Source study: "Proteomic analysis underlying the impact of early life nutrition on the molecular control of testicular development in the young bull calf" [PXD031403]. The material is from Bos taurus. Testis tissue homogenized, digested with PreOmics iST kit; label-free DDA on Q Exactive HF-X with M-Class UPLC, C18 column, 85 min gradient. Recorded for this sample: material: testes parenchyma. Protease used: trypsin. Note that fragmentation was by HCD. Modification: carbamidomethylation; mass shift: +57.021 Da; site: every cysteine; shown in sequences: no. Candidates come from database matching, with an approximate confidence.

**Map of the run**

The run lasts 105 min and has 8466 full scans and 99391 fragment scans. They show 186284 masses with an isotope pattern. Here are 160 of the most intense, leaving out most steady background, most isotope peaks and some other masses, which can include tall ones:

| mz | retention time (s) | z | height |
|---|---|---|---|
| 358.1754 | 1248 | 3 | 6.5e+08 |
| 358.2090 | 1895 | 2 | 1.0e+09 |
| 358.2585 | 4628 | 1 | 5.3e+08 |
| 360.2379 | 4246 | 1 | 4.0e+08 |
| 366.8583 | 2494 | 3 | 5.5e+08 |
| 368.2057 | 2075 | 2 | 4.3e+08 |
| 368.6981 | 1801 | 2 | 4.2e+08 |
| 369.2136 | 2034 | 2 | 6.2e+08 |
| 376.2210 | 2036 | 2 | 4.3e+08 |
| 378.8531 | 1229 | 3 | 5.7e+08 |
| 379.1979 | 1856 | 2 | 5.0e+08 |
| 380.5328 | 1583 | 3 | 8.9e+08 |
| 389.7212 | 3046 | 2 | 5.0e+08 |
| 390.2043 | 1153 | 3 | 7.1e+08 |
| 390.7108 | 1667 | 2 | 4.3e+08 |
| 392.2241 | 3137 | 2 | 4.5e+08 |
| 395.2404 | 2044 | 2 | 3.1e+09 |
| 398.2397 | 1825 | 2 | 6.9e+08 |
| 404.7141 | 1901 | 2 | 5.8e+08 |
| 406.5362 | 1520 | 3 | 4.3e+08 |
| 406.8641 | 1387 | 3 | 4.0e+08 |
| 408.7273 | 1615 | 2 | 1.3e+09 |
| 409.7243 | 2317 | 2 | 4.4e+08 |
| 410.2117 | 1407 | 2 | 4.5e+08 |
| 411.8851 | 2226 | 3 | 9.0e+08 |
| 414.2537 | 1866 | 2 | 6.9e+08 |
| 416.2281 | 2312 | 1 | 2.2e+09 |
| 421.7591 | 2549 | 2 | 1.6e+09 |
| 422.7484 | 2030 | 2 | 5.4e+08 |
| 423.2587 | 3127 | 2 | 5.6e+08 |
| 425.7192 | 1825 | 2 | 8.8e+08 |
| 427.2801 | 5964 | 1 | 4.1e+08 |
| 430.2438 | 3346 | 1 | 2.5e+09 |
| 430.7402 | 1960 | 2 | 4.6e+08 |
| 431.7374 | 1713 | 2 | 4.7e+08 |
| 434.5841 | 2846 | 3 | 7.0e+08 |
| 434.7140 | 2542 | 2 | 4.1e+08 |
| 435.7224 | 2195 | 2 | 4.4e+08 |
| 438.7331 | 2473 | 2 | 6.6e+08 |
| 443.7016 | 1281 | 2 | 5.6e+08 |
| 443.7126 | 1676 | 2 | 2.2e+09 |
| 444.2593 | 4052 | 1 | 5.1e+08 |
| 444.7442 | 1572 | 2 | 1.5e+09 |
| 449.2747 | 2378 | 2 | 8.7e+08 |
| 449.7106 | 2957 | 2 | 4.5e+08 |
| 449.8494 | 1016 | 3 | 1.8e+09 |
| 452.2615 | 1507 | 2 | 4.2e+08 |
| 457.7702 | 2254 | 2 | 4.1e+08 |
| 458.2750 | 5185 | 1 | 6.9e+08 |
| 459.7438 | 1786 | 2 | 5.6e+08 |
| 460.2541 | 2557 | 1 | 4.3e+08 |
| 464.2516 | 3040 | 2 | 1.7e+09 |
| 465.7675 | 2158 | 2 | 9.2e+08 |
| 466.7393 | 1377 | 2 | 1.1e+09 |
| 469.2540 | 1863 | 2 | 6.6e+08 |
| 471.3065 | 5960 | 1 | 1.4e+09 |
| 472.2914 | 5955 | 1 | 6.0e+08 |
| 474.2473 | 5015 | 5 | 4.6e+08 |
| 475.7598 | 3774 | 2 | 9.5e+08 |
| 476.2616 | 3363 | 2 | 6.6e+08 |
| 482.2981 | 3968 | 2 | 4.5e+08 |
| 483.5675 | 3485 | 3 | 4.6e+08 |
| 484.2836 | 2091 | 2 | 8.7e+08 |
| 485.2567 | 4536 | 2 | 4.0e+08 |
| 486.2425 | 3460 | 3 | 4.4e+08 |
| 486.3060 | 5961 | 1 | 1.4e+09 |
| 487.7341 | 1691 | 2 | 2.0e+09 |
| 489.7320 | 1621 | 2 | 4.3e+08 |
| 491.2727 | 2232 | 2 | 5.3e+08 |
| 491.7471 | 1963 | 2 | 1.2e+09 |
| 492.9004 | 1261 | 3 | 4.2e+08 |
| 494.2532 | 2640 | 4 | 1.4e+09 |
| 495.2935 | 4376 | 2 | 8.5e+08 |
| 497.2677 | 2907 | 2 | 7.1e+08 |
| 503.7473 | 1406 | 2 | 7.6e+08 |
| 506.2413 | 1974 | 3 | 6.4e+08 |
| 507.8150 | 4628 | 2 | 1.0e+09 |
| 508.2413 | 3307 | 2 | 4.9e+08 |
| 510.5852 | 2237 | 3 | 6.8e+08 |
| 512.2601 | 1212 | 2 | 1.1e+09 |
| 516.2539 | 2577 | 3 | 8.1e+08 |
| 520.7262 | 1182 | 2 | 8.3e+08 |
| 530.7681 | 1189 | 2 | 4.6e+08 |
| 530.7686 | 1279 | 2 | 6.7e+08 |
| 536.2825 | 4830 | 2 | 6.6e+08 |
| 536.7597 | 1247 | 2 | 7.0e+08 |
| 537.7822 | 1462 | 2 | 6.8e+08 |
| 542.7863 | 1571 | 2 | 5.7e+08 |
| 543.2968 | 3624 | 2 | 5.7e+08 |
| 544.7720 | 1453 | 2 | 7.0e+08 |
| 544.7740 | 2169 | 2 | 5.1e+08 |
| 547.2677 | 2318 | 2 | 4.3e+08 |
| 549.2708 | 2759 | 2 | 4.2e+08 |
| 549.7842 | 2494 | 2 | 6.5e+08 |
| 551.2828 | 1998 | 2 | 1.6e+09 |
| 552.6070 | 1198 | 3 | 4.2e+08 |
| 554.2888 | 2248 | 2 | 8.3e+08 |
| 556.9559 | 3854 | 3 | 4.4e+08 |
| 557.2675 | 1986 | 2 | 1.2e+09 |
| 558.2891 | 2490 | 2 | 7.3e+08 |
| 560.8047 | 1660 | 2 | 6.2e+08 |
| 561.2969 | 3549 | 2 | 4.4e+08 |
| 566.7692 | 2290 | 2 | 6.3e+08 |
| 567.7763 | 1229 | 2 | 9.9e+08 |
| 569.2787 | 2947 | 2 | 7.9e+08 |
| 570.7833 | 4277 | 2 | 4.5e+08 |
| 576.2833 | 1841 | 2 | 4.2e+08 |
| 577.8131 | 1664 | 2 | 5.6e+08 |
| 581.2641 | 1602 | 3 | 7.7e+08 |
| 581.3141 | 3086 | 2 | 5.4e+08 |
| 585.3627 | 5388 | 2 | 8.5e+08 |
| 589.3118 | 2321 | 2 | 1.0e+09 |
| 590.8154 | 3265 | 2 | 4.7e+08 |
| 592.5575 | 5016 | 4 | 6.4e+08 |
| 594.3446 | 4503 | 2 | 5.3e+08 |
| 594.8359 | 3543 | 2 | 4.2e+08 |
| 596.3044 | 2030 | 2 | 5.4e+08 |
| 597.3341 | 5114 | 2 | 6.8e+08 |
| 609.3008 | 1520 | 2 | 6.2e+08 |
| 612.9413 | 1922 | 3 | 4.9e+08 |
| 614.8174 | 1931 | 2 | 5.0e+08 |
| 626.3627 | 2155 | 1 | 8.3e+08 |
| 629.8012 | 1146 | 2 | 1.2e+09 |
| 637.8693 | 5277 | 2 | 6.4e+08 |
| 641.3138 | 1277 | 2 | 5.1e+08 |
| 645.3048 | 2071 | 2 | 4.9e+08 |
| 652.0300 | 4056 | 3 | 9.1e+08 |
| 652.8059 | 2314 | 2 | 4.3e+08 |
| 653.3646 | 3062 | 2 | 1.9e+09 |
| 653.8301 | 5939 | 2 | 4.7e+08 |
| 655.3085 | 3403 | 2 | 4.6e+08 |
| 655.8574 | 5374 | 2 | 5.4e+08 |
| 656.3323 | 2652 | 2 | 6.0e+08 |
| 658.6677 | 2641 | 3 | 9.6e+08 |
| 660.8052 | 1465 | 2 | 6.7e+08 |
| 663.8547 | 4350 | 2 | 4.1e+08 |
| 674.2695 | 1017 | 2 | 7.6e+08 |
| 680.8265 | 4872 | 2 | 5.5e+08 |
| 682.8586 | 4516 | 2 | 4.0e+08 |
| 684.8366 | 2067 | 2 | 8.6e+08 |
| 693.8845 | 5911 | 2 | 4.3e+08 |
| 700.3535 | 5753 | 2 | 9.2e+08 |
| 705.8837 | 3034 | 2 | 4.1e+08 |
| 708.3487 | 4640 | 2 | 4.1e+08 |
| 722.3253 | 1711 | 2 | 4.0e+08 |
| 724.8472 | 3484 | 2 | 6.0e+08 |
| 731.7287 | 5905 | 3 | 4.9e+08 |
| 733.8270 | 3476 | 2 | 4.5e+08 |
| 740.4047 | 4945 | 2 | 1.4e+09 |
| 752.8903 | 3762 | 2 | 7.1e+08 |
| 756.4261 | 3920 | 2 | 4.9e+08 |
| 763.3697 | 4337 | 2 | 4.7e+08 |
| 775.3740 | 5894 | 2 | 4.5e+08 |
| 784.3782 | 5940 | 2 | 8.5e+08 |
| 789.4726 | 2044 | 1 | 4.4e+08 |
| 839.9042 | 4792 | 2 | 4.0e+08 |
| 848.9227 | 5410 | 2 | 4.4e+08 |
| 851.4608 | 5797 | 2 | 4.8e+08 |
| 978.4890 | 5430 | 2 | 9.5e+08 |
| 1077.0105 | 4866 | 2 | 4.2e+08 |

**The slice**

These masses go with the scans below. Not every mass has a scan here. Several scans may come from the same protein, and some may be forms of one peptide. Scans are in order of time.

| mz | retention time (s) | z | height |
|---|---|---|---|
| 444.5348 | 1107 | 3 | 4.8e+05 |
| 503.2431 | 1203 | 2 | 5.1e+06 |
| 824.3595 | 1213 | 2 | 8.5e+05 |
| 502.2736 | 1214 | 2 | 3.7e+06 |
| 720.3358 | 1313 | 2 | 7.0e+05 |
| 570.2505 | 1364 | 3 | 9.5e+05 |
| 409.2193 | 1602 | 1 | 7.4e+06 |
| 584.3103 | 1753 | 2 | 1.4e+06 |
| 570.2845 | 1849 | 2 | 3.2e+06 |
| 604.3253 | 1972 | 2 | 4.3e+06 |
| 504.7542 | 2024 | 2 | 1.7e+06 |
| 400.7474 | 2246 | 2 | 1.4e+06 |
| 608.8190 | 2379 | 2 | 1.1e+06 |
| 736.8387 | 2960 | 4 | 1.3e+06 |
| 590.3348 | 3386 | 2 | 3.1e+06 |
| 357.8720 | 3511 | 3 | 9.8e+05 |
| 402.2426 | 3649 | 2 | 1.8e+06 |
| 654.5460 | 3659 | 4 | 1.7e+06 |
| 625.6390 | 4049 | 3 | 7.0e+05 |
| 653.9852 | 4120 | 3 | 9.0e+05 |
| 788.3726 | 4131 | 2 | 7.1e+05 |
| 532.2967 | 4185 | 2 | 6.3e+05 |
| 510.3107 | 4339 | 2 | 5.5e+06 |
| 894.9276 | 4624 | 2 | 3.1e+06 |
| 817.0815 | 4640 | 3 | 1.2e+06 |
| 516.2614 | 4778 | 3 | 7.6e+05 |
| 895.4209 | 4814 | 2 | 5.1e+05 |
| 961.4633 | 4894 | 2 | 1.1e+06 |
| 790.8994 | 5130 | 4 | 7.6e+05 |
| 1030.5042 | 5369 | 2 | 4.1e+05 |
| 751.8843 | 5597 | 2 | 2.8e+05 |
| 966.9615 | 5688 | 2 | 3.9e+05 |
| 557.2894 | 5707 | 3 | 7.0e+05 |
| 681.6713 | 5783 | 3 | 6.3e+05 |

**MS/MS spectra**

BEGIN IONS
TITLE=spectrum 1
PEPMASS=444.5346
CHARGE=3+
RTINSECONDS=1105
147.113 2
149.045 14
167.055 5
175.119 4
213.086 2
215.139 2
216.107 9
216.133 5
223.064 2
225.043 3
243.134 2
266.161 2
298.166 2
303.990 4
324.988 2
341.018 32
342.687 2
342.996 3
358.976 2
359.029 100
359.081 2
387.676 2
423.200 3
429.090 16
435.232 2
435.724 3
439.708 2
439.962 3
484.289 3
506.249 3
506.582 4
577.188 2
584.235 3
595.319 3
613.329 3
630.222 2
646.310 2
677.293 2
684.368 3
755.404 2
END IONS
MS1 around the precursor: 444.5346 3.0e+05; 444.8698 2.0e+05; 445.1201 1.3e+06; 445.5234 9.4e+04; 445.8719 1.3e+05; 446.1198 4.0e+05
Annotated peaks: 147.113: y1, 484.289: y4, 613.329: y5, 684.368: y6, 342.687: y6(2+), 755.404: y7, 577.188: b5, 266.161: y2-H2O, 595.319: y5-H2O, 298.166: y5-H2O(2+), 213.086: b2-CH4SO, 630.222: b6-H2O, 584.235: b11-H2O(2+), 423.200: p-CH4SO(3+)
Top candidate: M(ox)EDGQAAESLHK
Reliability: 0.90

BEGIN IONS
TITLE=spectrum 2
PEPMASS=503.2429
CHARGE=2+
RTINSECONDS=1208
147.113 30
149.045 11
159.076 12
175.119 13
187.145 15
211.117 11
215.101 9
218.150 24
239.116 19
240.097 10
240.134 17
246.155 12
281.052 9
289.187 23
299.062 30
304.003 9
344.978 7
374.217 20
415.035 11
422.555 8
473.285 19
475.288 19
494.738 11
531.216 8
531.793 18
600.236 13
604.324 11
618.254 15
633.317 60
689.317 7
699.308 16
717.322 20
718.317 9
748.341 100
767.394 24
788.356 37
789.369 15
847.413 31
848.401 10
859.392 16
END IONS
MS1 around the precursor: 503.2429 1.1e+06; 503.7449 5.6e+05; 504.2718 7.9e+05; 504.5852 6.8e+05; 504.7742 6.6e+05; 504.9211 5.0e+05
Annotated peaks: 175.119: y1, 246.155: y2, 374.217: y3, 473.285: y4, 633.317: y5, 748.341: y6, 847.413: y7, 159.076: b2, 240.134: b3-H2O, 494.738: p-NH3(2+)
Top candidate: GTVDCVQAR
Reliability: 0.99

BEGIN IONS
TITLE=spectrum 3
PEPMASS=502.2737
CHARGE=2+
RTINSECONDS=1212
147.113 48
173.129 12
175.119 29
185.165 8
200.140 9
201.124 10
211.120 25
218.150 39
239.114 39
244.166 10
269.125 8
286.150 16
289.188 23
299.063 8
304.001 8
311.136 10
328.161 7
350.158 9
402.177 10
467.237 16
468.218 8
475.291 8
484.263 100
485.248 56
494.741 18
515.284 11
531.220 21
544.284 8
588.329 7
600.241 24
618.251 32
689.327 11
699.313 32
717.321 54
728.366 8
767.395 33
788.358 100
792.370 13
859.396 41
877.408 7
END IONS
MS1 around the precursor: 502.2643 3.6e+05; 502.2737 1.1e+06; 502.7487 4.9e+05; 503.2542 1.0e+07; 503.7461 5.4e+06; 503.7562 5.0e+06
Annotated peaks: nothing assigned
Top candidate: unassigned

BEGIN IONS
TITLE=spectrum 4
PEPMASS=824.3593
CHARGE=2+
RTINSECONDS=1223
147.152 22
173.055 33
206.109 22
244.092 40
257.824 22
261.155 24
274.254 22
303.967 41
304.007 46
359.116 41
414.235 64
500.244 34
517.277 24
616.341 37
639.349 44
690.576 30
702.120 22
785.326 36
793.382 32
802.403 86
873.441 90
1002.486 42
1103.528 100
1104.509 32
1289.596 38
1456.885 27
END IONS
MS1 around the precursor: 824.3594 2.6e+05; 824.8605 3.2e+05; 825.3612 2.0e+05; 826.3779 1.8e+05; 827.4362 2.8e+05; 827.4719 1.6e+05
Annotated peaks: 261.155: y2, 517.277: y4, 616.341: y5, 802.403: y7, 873.441: y8, 1002.486: y9, 1103.528: y10, 1289.596: y12, 173.055: b2, 244.092: b3, 359.116: b4, 500.244: y4-NH3
Top candidate: DGADGETEAGEVQQNK
Reliability: 0.99

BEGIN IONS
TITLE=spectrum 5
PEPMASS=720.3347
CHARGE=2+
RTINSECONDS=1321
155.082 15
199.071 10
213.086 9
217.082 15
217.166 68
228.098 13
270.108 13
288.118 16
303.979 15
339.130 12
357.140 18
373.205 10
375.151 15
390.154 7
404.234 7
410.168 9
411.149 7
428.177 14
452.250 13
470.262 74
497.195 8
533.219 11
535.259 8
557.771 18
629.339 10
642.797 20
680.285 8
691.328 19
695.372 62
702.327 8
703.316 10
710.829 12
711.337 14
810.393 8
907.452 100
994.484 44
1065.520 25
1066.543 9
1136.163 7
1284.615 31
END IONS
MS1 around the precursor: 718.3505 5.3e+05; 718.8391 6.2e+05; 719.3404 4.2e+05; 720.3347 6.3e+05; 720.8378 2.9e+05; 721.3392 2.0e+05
Annotated peaks: 373.205: y3, 470.262: y4, 695.372: y6, 810.393: y7, 907.452: y8, 994.484: y9, 1065.520: y10, 375.151: b4, 533.219: b6, 452.250: y4-H2O, 228.098: b3-H2O, 357.140: b4-H2O, 428.177: b5-H2O, 711.337: p-H2O(2+), 199.071: internal SE-H2O, 213.086: internal PD, 217.082: internal SE, 270.108: internal SEA-H2O, 288.118: internal SEA
Top candidate: ASSEASPDPQPPEK
Reliability: 0.98

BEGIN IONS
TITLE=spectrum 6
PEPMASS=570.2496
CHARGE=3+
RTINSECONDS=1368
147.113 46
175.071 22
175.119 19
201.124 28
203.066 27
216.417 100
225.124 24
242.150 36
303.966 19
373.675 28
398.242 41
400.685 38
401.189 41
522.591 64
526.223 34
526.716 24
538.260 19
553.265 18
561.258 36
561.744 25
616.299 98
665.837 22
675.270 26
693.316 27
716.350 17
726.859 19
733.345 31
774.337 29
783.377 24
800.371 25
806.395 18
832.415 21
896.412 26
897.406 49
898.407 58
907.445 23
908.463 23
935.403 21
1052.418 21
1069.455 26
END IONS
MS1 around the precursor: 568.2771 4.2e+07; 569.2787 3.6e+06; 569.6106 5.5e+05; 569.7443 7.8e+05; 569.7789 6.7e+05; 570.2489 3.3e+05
Annotated peaks: 175.119: y1, 733.345: y7, 935.403: y9, 561.258: y11(2+), 203.066: b2, 675.270: b7, 774.337: b8, 175.071: a2
Top candidate: DSGRGDSVSDN(deam)GSEGLR
Reliability: 0.60

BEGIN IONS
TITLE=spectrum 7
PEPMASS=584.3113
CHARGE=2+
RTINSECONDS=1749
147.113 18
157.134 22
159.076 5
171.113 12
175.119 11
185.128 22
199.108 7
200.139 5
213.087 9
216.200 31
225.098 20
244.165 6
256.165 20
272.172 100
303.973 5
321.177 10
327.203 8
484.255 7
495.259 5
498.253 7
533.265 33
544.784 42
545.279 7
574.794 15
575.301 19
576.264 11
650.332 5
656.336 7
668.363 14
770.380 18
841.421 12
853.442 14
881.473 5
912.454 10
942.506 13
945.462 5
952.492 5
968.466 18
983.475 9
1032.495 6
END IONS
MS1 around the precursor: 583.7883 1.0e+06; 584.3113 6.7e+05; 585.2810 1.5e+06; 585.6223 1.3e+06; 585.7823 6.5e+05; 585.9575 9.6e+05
Annotated peaks: 175.119: y1, 272.172: y2, 484.255: y4, 656.336: y6, 770.380: y7, 841.421: y8, 912.454: y9, 185.128: b2, 256.165: b3, 327.203: b4, 495.259: b6-NH3, 157.134: a2, 575.301: p-H2O(2+), 171.113: internal TP-CO, 199.108: internal TP, 213.087: internal PD
Top candidate: ALAAANATPDPR
Reliability: 0.99

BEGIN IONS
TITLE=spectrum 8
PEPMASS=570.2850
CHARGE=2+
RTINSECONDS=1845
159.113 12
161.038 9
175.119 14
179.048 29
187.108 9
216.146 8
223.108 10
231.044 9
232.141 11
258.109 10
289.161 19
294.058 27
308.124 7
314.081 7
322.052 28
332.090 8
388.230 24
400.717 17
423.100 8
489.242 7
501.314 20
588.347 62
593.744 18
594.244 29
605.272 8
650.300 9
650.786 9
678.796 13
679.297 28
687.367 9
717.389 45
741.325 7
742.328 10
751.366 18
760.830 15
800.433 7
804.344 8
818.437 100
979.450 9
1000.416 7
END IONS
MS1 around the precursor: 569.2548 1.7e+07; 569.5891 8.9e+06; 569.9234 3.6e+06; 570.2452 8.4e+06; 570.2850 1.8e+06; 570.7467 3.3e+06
Annotated peaks: 751.366: y6, 687.367: y6-CH4SO, 258.109: b3-H2O
Top candidate: SSTITLDQM(ox)K
Reliability: 0.60

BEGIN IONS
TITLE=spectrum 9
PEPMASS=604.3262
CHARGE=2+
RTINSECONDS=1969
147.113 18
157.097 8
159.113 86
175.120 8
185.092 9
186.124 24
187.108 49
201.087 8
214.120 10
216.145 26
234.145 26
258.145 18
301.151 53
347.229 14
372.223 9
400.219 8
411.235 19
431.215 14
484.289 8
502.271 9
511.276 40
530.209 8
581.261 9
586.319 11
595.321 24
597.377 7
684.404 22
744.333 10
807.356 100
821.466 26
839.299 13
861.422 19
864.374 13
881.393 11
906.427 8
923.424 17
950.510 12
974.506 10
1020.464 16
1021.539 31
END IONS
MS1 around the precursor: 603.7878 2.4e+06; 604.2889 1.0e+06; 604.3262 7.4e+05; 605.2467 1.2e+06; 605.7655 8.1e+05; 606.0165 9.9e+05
Annotated peaks: nothing assigned
Top candidate: no confident match

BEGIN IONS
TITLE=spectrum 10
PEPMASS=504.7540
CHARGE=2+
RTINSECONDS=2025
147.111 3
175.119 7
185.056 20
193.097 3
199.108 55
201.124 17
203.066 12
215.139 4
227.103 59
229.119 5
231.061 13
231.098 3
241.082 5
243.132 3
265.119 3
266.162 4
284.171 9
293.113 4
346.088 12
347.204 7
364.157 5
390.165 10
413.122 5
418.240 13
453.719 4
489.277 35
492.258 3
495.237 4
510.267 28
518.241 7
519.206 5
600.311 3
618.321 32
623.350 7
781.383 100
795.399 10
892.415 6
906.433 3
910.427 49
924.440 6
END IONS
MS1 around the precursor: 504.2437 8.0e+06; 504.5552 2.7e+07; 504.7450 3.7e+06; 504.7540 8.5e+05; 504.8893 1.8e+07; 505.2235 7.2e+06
Annotated peaks: 147.111: y1, 193.097: a2
Top candidate: GYELVEGNK
Reliability: 0.50
Alternatives: MACRGRTR selected as M+1 (0.10)
Further peaks fit a co-eluting peptide: DDDIEEGDLPEHK (3+), giving 231.061: b2, 284.171: y2, 346.088: b3, 510.267: y4, 623.350: y5, 795.399: y7, 924.440: y8

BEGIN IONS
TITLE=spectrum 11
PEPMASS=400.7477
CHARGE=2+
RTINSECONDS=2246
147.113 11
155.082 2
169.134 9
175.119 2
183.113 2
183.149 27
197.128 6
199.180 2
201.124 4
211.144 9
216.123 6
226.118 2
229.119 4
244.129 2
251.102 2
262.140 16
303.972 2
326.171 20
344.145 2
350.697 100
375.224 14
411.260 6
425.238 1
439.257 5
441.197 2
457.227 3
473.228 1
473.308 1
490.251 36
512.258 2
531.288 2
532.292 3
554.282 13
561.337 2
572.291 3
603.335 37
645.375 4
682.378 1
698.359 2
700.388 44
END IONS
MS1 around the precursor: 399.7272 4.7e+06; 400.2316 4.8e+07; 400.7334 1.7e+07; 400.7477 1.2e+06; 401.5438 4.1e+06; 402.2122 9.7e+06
Annotated peaks: 147.113: y1, 211.144: b2, 326.171: b3, 439.257: b4, 183.149: a2, 411.260: a4
Top candidate: PLDIKSK
Reliability: 0.60

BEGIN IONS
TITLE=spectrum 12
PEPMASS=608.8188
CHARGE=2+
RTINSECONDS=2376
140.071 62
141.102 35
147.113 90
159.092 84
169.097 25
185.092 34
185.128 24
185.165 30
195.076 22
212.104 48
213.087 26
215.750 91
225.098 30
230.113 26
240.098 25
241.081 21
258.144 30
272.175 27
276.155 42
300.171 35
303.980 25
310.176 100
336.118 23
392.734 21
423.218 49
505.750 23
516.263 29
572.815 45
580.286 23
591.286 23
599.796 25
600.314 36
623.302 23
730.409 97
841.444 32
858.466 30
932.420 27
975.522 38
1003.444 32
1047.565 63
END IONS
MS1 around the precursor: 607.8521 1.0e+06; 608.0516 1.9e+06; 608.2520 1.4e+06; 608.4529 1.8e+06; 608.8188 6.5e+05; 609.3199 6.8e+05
Annotated peaks: 147.113: y1, 730.409: y7, 858.466: y8, 841.444: y8-NH3, 600.314: p-NH3(2+), 159.092: imm. W
Top candidate: ATWQGQEVAVK
Reliability: 0.90

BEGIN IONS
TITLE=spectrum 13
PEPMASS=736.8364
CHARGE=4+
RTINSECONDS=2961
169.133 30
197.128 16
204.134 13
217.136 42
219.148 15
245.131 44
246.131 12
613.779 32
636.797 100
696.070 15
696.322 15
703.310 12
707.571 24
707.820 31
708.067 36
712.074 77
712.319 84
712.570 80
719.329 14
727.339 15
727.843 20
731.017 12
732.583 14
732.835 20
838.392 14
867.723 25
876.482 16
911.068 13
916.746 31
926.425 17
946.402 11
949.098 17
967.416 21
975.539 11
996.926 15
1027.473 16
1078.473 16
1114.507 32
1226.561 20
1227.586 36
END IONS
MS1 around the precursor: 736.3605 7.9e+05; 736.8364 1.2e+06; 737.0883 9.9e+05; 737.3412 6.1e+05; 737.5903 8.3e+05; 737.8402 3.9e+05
Annotated peaks: 1078.473: y10, 707.820: y13(2+), 946.402: y18(2+), 996.926: y19(2+), 867.723: y25(3+), 916.746: y26(3+), 949.098: y27(3+), 712.074: y27(4+), 197.128: b2, 169.133: a2, 732.583: p-NH3(4+), 712.319: y27(4+) iso1, 712.570: y27(4+) iso2, 732.835: p-NH3(4+) iso1
Top candidate: VPFDAATLHTSTAM(ox)AAQHGMDDDGRGQK
Reliability: 0.85

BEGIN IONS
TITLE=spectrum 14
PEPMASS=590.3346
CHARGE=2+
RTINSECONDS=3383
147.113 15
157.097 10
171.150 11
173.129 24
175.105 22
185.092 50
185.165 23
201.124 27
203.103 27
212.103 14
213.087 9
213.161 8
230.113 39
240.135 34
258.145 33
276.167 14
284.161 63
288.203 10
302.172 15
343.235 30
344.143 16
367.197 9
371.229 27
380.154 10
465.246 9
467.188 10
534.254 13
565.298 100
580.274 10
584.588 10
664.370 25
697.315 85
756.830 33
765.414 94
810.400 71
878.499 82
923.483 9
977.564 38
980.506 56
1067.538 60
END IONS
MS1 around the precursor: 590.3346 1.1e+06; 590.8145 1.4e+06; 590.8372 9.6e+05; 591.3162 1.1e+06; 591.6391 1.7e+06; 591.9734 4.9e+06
Annotated peaks: 147.113: y1, 367.197: y3, 565.298: y5, 664.370: y6, 765.414: y7, 878.499: y8, 977.564: y9, 203.103: b2, 302.172: b3, 185.092: b2-H2O, 284.161: b3-H2O, 175.105: a2, 185.165: internal VI-CO, 213.161: internal VI
Top candidate: TTVITVPTGYK
Reliability: 0.99
Further peaks fit a co-eluting peptide: ISGLIYEETR (2+), giving 201.124: b2, 258.145: b3, 276.167: y2, 371.229: b4, 534.254: y4, 697.315: y5, 810.400: y6, 923.483: y7, 980.506: y8, 1067.538: y9

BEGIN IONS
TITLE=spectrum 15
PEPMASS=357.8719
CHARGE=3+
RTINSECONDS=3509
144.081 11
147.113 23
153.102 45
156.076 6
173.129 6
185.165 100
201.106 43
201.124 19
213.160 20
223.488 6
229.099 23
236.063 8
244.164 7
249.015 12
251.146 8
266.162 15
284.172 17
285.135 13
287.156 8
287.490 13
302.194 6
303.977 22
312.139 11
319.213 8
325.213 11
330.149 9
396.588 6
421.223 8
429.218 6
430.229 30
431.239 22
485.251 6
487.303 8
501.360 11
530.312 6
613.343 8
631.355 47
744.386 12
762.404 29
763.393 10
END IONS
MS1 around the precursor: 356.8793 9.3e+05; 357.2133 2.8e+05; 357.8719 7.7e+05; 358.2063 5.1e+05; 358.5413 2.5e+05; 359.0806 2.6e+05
Annotated peaks: 147.113: y1, 284.172: y2, 431.239: y3, 530.312: y4, 631.355: y5, 762.404: y6, 430.229: y7(2+), 287.156: y7(3+), 213.160: b2, 266.162: y2-H2O, 613.343: y5-H2O, 744.386: y6-H2O, 421.223: y7-H2O(2+), 185.165: a2, 173.129: internal TV-CO, 201.106: internal PM-CO, 201.124: internal TV, 229.099: internal PM, 285.135: internal FH, 312.139: internal PMT-H2O, 330.149: internal PMT, 429.218: internal VPMT, 485.251: internal TVFH
Top candidate: LVPMTVFHK
Reliability: 0.99

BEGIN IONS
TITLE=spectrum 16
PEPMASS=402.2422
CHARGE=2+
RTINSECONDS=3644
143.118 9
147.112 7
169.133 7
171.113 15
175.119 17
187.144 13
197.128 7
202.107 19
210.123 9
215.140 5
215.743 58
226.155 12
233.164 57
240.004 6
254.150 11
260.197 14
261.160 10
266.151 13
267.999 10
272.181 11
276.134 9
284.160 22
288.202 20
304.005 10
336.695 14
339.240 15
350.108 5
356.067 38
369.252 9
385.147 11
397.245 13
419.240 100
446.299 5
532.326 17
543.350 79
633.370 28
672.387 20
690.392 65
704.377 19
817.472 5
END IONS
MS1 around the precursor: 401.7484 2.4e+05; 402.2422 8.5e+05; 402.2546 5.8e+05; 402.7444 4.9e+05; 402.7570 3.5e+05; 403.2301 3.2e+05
Annotated peaks: 175.119: y1, 419.240: y3, 532.326: y4, 633.370: y5, 690.392: y6, 171.113: b2, 672.387: y6-H2O, 336.695: y6-H2O(2+), 254.150: b3-H2O, 143.118: a2
Top candidate: LGTLPFR
Reliability: 0.99

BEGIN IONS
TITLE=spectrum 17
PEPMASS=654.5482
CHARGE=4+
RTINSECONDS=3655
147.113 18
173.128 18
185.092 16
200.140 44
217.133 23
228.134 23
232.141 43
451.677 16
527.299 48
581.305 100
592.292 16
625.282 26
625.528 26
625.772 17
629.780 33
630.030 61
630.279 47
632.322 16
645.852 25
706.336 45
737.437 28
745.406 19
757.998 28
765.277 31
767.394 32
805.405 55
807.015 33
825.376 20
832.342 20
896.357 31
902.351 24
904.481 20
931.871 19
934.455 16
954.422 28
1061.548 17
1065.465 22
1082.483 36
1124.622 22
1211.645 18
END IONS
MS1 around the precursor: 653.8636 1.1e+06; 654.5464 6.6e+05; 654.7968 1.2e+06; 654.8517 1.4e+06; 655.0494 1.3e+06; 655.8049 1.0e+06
Against scan 13, this peptide measures about 329.15 Da lighter. Shifted by that mass, divided by the ion's charge: scan 13's y19(2+) to 832.342 (y16(2+) here), y25(3+) to 757.998 (y22(3+) here), y26(3+) to 807.015 (y23(3+) here), y27(4+) to 629.780 (y24(4+) here).
Annotated peaks: 232.141: y2, 765.277: y7, 902.351: y8, 451.677: y8(2+), 832.342: y16(2+), 757.998: y22(3+), 807.015: y23(3+), 629.780: y24(4+), 630.030: y24(4+) iso1, 630.279: y24(4+) iso2
Top candidate: VPFDAATLHTSTAMAAQHGMDDDGR
Reliability: 0.90

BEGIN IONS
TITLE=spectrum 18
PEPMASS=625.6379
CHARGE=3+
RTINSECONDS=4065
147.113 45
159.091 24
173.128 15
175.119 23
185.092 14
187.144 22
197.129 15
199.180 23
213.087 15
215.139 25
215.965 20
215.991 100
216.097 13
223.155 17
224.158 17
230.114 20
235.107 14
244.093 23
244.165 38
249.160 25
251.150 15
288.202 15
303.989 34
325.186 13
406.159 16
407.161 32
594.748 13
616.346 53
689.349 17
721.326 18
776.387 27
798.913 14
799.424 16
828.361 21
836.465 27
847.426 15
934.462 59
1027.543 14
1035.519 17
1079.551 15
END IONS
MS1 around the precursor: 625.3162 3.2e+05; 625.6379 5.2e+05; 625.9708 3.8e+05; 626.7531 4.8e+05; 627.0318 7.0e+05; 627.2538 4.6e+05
Annotated peaks: 175.119: y1, 689.349: y6, 776.387: y7, 847.426: y8, 934.462: y9, 244.093: b2, 828.361: b7, 216.097: a2, 159.091: imm. W
Top candidate: NEINGNWISASSINEAR
Reliability: 0.90

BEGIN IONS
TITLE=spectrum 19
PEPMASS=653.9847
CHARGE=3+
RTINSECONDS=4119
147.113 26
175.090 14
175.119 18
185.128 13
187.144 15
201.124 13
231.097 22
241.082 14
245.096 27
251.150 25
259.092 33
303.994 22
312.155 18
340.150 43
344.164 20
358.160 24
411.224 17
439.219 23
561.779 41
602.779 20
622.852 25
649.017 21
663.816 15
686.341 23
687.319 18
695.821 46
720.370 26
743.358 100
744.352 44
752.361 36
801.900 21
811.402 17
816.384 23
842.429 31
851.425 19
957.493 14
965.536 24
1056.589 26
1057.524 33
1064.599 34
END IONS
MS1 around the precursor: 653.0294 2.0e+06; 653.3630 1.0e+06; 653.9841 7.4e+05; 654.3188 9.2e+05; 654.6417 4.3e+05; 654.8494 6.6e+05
Annotated peaks: 175.119: y1, 686.341: y5, 743.358: y6, 842.429: y7, 1057.524: y9, 602.779: y10(2+), 695.821: y11(2+), 752.361: y12(2+), 801.900: y13(2+), 851.425: y14(2+), 259.092: b2, 358.160: b3, 663.816: y11-CH4SO(2+), 241.082: b2-H2O, 340.150: b3-H2O, 439.219: b4-H2O, 231.097: a2, 201.124: internal TV
Top candidate: EEVVLWM(ox)NTVGPYHNR
Reliability: 0.99

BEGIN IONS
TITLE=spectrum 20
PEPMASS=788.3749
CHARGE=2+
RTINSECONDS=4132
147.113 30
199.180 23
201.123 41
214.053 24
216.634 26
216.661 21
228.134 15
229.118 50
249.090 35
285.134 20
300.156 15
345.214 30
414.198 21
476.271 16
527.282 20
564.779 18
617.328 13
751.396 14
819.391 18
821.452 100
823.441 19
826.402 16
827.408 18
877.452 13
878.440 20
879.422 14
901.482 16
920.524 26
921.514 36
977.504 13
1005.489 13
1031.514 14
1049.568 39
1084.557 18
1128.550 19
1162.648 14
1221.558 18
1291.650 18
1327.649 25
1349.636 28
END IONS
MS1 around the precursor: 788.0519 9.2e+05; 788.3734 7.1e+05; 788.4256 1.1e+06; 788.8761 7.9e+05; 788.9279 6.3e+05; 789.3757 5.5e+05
Annotated peaks: 147.113: y1, 476.271: y4, 751.396: y6, 1084.557: y9, 1327.649: y11, 249.090: b2
Top candidate: TM(ox)ENYVAQFSEIK
Reliability: 0.99

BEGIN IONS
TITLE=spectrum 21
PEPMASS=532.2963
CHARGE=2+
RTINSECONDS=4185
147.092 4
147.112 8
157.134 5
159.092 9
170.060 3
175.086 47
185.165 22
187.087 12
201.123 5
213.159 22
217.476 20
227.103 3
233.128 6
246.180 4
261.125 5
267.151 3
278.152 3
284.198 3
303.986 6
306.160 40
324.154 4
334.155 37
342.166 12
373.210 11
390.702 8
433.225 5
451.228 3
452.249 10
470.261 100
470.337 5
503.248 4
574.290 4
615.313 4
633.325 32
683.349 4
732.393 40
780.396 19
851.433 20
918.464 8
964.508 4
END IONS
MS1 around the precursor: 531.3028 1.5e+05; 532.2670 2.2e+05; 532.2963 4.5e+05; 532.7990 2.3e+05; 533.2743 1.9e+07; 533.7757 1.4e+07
Annotated peaks: 147.112: y1, 278.152: y2, 683.349: y5, 780.396: y6, 390.702: y6(2+), 851.433: y7, 964.508: y8, 213.159: b2, 284.198: b3, 261.125: y2-NH3, 503.248: y4-NH3, 185.165: a2
Top candidate: VLAPYLEMK
Reliability: 0.99
Further peaks fit a co-eluting peptide: FWVYPPEK (2+), giving 334.155: b2, 373.210: y3, 433.225: b3, 470.261: y4, 633.325: y5, 732.393: y6

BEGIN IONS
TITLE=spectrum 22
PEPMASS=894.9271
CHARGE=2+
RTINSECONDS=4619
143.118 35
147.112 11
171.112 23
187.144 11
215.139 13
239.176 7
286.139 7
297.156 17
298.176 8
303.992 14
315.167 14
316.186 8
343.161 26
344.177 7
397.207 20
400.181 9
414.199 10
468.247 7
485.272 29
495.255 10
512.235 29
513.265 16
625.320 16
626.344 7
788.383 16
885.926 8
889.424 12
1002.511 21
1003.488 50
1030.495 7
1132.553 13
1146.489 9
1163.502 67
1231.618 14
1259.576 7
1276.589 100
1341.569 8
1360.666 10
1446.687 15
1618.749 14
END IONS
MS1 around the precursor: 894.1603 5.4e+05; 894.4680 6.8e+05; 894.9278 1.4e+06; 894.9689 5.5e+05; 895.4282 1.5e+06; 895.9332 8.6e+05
Annotated peaks: 147.112: y1, 397.207: y3, 512.235: y4, 625.320: y5, 788.383: y6, 889.424: y7, 1163.502: y9, 1276.589: y10, 1446.687: y12, 1618.749: y14, 171.112: b2, 343.161: b4, 400.181: b5, 513.265: b6, 626.344: b7, 1146.489: y9-NH3, 495.255: b6-H2O, 143.118: a2, 315.167: a4, 485.272: a6, 885.926: p-H2O(2+), 286.139: internal DGI
Top candidate: AVGDGILCNTYIDSYK
Reliability: 0.99

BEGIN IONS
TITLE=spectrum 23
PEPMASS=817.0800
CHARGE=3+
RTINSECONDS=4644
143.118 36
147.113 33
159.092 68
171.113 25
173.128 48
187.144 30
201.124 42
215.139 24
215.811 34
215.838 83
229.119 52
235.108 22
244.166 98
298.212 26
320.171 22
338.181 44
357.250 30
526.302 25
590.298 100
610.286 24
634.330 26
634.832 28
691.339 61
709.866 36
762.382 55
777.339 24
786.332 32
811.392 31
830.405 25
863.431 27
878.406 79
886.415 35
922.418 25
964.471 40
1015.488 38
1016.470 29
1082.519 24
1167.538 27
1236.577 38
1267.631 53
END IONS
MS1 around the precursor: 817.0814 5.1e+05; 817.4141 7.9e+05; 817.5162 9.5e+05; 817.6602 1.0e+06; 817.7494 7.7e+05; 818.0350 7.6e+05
Annotated peaks: 147.113: y1, 590.298: y5, 691.339: y6, 762.382: y7, 863.431: y8, 964.471: y9, 229.119: b2, 634.330: b12(2+), 526.302: y5-CH4SO, 201.124: a2, 634.832: b12(2+) iso1
Top candidate: DLLSGVKPQDVDFATTATPAQM(ox)K
Reliability: 0.90

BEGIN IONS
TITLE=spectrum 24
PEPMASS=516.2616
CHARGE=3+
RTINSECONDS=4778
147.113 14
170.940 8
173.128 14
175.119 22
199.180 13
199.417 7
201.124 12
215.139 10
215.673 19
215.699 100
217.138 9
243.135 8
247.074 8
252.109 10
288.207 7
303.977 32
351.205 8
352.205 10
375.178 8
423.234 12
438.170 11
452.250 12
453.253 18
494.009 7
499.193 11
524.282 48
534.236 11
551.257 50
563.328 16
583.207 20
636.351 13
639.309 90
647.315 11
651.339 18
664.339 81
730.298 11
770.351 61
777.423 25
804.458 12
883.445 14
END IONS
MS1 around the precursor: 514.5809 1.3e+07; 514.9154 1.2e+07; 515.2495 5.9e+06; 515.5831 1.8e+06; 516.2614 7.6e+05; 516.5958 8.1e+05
Annotated peaks: 175.119: y1, 423.234: y3, 524.282: y4, 639.309: y5, 770.351: y6, 252.109: b2, 438.170: b4, 551.257: b5, 664.339: b6, 777.423: b7, 534.236: b5-NH3, 647.315: b6-NH3, 247.074: internal MD
Top candidate: NHEGLLLMDTTFR
Reliability: 0.99

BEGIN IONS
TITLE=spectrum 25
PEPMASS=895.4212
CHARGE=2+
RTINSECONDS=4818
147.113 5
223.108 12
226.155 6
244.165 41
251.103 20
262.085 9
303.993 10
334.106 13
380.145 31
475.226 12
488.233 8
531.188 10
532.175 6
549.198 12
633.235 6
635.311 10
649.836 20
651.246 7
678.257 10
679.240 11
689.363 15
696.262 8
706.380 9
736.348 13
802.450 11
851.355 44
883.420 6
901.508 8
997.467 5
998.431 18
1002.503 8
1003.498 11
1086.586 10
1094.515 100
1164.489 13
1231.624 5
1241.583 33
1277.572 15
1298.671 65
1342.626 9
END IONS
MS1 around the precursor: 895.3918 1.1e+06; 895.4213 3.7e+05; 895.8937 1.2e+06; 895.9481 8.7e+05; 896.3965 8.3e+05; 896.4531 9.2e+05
Annotated peaks: 147.113: y1, 1164.489: y9, 1277.572: y10
Top candidate: AVGDGILCN(deam)TYIDSYK
Reliability: 0.45

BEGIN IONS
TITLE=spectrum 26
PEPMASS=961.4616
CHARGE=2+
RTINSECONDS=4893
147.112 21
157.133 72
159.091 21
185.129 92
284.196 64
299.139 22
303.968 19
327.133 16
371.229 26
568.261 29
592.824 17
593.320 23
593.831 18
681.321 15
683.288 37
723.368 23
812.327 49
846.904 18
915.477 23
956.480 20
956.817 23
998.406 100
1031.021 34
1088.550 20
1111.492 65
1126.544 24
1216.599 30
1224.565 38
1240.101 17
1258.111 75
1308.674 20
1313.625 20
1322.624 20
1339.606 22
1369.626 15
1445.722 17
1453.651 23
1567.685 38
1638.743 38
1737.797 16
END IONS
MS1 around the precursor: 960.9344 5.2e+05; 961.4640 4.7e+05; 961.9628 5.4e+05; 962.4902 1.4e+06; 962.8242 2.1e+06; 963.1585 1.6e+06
Annotated peaks: 147.112: y1, 568.261: y4, 683.288: y5, 812.327: y6, 998.406: y7, 1111.492: y8, 1224.565: y9, 1339.606: y10, 1453.651: y11, 1567.685: y12, 1638.743: y13, 1737.797: y14, 185.129: b2, 284.196: b3, 681.321: b7-NH3, 157.133: a2, 159.091: imm. W
Top candidate: AIVANNDLLWEDYEEK
Reliability: 0.99

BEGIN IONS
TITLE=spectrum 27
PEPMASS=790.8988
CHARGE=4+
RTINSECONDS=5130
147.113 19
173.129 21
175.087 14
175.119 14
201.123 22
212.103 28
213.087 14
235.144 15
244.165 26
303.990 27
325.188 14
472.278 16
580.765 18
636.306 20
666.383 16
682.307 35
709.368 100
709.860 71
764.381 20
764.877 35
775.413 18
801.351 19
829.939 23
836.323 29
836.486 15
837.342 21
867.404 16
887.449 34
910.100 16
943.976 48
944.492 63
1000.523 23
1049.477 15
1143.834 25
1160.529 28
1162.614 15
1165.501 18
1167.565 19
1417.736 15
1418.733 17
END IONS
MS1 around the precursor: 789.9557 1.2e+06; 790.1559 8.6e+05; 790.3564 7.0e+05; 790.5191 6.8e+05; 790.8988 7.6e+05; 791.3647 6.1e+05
Annotated peaks: 147.113: y1, 1417.736: y13, 709.368: y13(2+), 829.939: y15(2+), 887.449: y16(2+), 943.976: y17(2+), 1000.523: y18(2+), 1162.614: y21(2+), 775.413: y21(3+), 1160.529: b11, 764.381: y14-H2O(2+), 764.877: y14-NH3(2+), 212.103: internal PGG, 325.188: internal QVP, 666.383: internal PNIILD, 1418.733: y13 iso1
Top candidate: DSGEGYQVPNIILDIQPGGNHVIEDSHKK selected as M+1
Reliability: 0.90

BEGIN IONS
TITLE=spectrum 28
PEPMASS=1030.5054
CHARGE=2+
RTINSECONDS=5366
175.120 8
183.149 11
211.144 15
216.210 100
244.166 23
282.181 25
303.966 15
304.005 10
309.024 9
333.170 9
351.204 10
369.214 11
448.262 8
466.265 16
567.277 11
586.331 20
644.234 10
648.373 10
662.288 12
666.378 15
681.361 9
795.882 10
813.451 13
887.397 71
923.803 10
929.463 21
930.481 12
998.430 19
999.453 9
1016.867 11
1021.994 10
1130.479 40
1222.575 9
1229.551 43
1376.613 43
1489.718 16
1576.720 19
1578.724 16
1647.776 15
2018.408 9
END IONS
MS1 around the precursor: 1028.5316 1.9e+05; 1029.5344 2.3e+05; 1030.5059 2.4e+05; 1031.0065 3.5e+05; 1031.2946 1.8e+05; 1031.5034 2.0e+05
Annotated peaks: 244.166: y2, 662.288: y5, 887.397: y8, 1130.479: y10, 1229.551: y11, 1376.613: y12, 1489.718: y13, 1576.720: y14, 1647.776: y15, 929.463: y17(2+), 998.430: y9-NH3, 466.265: b5-H2O, 666.378: b7-H2O, 813.451: b8-H2O, 1021.994: p-NH3(2+), 183.149: internal PL-CO, 211.144: internal PL, 282.181: internal PLA, 369.214: internal PLAS, 644.234: internal PGACEE
Top candidate: TTPLASLFVDQPGACEEPK
Reliability: 0.99

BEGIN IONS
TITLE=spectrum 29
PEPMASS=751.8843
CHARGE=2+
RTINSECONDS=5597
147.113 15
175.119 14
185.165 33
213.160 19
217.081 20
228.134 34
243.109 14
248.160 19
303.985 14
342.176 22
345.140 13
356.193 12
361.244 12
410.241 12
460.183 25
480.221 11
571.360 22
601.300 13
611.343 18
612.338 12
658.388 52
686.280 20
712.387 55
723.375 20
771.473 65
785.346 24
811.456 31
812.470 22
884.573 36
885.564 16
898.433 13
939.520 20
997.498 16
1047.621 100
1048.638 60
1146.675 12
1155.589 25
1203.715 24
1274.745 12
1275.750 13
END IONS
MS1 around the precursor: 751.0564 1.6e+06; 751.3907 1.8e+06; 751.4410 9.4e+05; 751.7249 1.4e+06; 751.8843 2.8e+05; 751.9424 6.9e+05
Annotated peaks: nothing assigned
Top candidate: no peptide assigned
Seems to contain ions of: LVPNM(ox)TPEVVSEQVTSYLTK (3+), giving 147.113: y1, 213.160: b2, 248.160: y2, 361.244: y3, 611.343: y5, 712.387: y6, 811.456: y7, 898.433: b8, 939.520: y8, 997.498: b9, 1155.589: y10

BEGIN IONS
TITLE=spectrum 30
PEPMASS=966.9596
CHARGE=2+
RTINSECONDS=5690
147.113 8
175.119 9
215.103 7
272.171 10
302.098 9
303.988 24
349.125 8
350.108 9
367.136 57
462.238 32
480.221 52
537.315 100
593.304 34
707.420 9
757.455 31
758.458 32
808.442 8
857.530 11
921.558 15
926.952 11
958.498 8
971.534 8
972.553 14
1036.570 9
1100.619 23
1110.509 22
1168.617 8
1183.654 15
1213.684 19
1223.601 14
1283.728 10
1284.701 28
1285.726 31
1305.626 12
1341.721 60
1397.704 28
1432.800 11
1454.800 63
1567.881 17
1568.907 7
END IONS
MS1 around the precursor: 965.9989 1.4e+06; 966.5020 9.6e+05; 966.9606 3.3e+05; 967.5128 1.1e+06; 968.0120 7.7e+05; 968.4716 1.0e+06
Annotated peaks: 147.113: y1, 462.238: y4, 1223.601: y11, 215.103: b2
Top candidate: DVFANYLTSNFQAPSMK
Reliability: 0.90
Further peaks fit a co-eluting peptide: DNHLLGTFDLTGIPPAPR (2+), giving 175.119: y1, 272.171: y2, 367.136: b3, 480.221: b4, 537.315: y5, 593.304: b5, 707.420: y7, 921.558: y9, 1183.654: y11, 1284.701: y12, 1341.721: y13, 1397.704: b13, 1454.800: y14, 1567.881: y15

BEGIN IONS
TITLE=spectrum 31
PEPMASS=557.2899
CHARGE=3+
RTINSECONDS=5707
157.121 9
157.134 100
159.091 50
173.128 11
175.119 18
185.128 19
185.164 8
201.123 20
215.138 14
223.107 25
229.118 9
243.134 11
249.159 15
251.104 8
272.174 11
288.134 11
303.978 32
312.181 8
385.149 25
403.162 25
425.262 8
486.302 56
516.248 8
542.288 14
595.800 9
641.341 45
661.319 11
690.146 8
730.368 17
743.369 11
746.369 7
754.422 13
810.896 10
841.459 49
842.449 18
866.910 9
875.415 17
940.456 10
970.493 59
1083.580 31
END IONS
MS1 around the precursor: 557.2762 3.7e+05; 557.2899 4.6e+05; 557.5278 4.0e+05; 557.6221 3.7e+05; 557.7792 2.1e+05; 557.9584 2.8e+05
Annotated peaks: 175.119: y1, 312.181: y2, 425.262: y3, 641.341: y5, 754.422: y6, 841.459: y7, 970.493: y8, 1083.580: y9, 542.288: y9(2+), 743.369: y12(2+), 185.128: b2, 157.134: a2, 173.128: internal SI-CO, 201.123: internal SI, 215.138: internal IE-CO, 229.118: internal ID, 243.134: internal IE, 288.134: internal TW, 385.149: internal DTW-H2O, 403.162: internal DTW, 516.248: internal IDTW, 159.091: imm. W
Top candidate: AIDTWIESISELHR
Reliability: 0.99

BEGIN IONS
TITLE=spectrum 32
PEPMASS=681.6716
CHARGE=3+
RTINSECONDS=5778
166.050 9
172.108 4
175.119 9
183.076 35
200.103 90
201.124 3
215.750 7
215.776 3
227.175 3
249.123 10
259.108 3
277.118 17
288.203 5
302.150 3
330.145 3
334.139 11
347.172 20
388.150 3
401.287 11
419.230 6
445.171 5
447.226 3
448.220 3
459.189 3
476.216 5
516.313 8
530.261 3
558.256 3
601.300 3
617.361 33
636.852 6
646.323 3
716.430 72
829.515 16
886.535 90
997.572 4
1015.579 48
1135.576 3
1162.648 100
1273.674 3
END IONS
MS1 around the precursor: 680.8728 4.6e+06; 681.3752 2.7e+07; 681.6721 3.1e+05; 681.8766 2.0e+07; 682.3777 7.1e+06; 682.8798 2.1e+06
Annotated peaks: 175.119: y1, 201.124: a2
Top candidate: EVLLEMIHSIQNSQDMR
Reliability: 0.50

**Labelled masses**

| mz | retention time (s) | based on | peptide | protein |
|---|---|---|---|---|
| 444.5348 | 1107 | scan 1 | M(ox)EDGQAAESLHK | NF1 |
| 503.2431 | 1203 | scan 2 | GTVDCVQAR | PDCD4 |
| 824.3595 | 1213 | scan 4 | DGADGETEAGEVQQNK | ZCCHC8 |
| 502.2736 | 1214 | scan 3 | unknown | - |
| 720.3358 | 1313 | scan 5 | ASSEASPDPQPPEK | BIN2 |
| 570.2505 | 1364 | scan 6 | DSGRGDSVSDN(deam)GSEGLR (uncertain) | PDCD4, if the peptide is right |
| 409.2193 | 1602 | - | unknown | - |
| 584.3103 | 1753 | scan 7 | ALAAANATPDPR | MAP3K21 |
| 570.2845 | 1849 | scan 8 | SSTITLDQM(ox)K (uncertain) | PDCD4, if the peptide is right |
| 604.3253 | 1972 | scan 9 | unknown | - |
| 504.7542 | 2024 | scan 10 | GYELVEGNK (uncertain) | C1R, if the peptide is right |
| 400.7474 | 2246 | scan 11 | PLDIKSK (uncertain) | - |
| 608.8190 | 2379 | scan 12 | ATWQGQEVAVK | MAP3K21 |
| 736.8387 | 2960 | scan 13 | VPFDAATLHTSTAM(ox)AAQHGMDDDGRGQK | GSN |
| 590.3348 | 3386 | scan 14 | TTVITVPTGYK | C1R |
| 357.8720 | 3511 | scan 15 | LVPMTVFHK | PREPL |
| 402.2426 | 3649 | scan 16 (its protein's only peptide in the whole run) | LGTLPFR | HOGA1 (rests on one peptide) |
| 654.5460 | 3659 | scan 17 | VPFDAATLHTSTAMAAQHGMDDDGR | GSN |
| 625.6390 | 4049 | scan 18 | NEINGNWISASSINEAR | PDCD4 |
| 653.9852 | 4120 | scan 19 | EEVVLWM(ox)NTVGPYHNR | TM9SF3 |
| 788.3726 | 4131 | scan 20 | TM(ox)ENYVAQFSEIK | BIN2 |
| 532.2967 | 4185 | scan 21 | VLAPYLEMK | THOC1 |
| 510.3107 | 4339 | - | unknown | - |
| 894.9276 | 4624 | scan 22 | AVGDGILCNTYIDSYK | PDCD4 |
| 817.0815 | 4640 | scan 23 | DLLSGVKPQDVDFATTATPAQM(ox)K | TRNT1 |
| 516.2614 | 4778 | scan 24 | NHEGLLLMDTTFR | PC |
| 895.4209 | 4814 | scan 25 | AVGDGILCN(deam)TYIDSYK (only a guess) | PDCD4, if the peptide is right |
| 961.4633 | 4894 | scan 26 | AIVANNDLLWEDYEEK | BIN2 |
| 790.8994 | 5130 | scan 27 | DSGEGYQVPNIILDIQPGGNHVIEDSHKK selected as M+1 | PREPL |
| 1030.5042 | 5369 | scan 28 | TTPLASLFVDQPGACEEPK | MAP3K21 |
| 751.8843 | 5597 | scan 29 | unknown | - |
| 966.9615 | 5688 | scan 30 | DVFANYLTSNFQAPSMK | ZCCHC8 |
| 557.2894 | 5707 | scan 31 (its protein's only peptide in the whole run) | AIDTWIESISELHR | IFT46 (rests on one peptide) |
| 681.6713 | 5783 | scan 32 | EVLLEMIHSIQNSQDMR (uncertain) | BAG2, if the peptide is right |

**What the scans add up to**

- Scans 2, 18 and 22: 3 peptides of Programmed cell death protein 4 (PDCD4, A4IFD1). These scans cover residues 38-54 and 268-292 of its 469 residues. Scans 6, 8 and 25 may belong here too.
- Scans 4 and 30: 2 peptides of Zinc finger CCHC domain-containing protein 8 (ZCCHC8, F1MM78). These scans cover residues 339-354 and 396-412 of its 707 residues.
- Scans 5, 20 and 26: 3 peptides of Bridging integrator 2 (BIN2, A4FUG5). These scans cover residues 101-116, 124-136 and 446-459 of its 519 residues.
- Scans 7, 12 and 28: 3 peptides of Mitogen-activated protein kinase kinase kinase (MAP3K21, E1BFV2). These scans cover residues 146-156, 216-227 and 635-653 of its 1047 residues.
- Scans 13 and 17: 2 peptides of Gelsolin (GSN, Q3SX14). These scans cover residues 369-396 of its 731 residues.
- Scans 15 and 27: 2 peptides of Prolyl endopeptidase (PREPL, F1MZK8). These scans cover residues 455-463 and 670-698 of its 727 residues.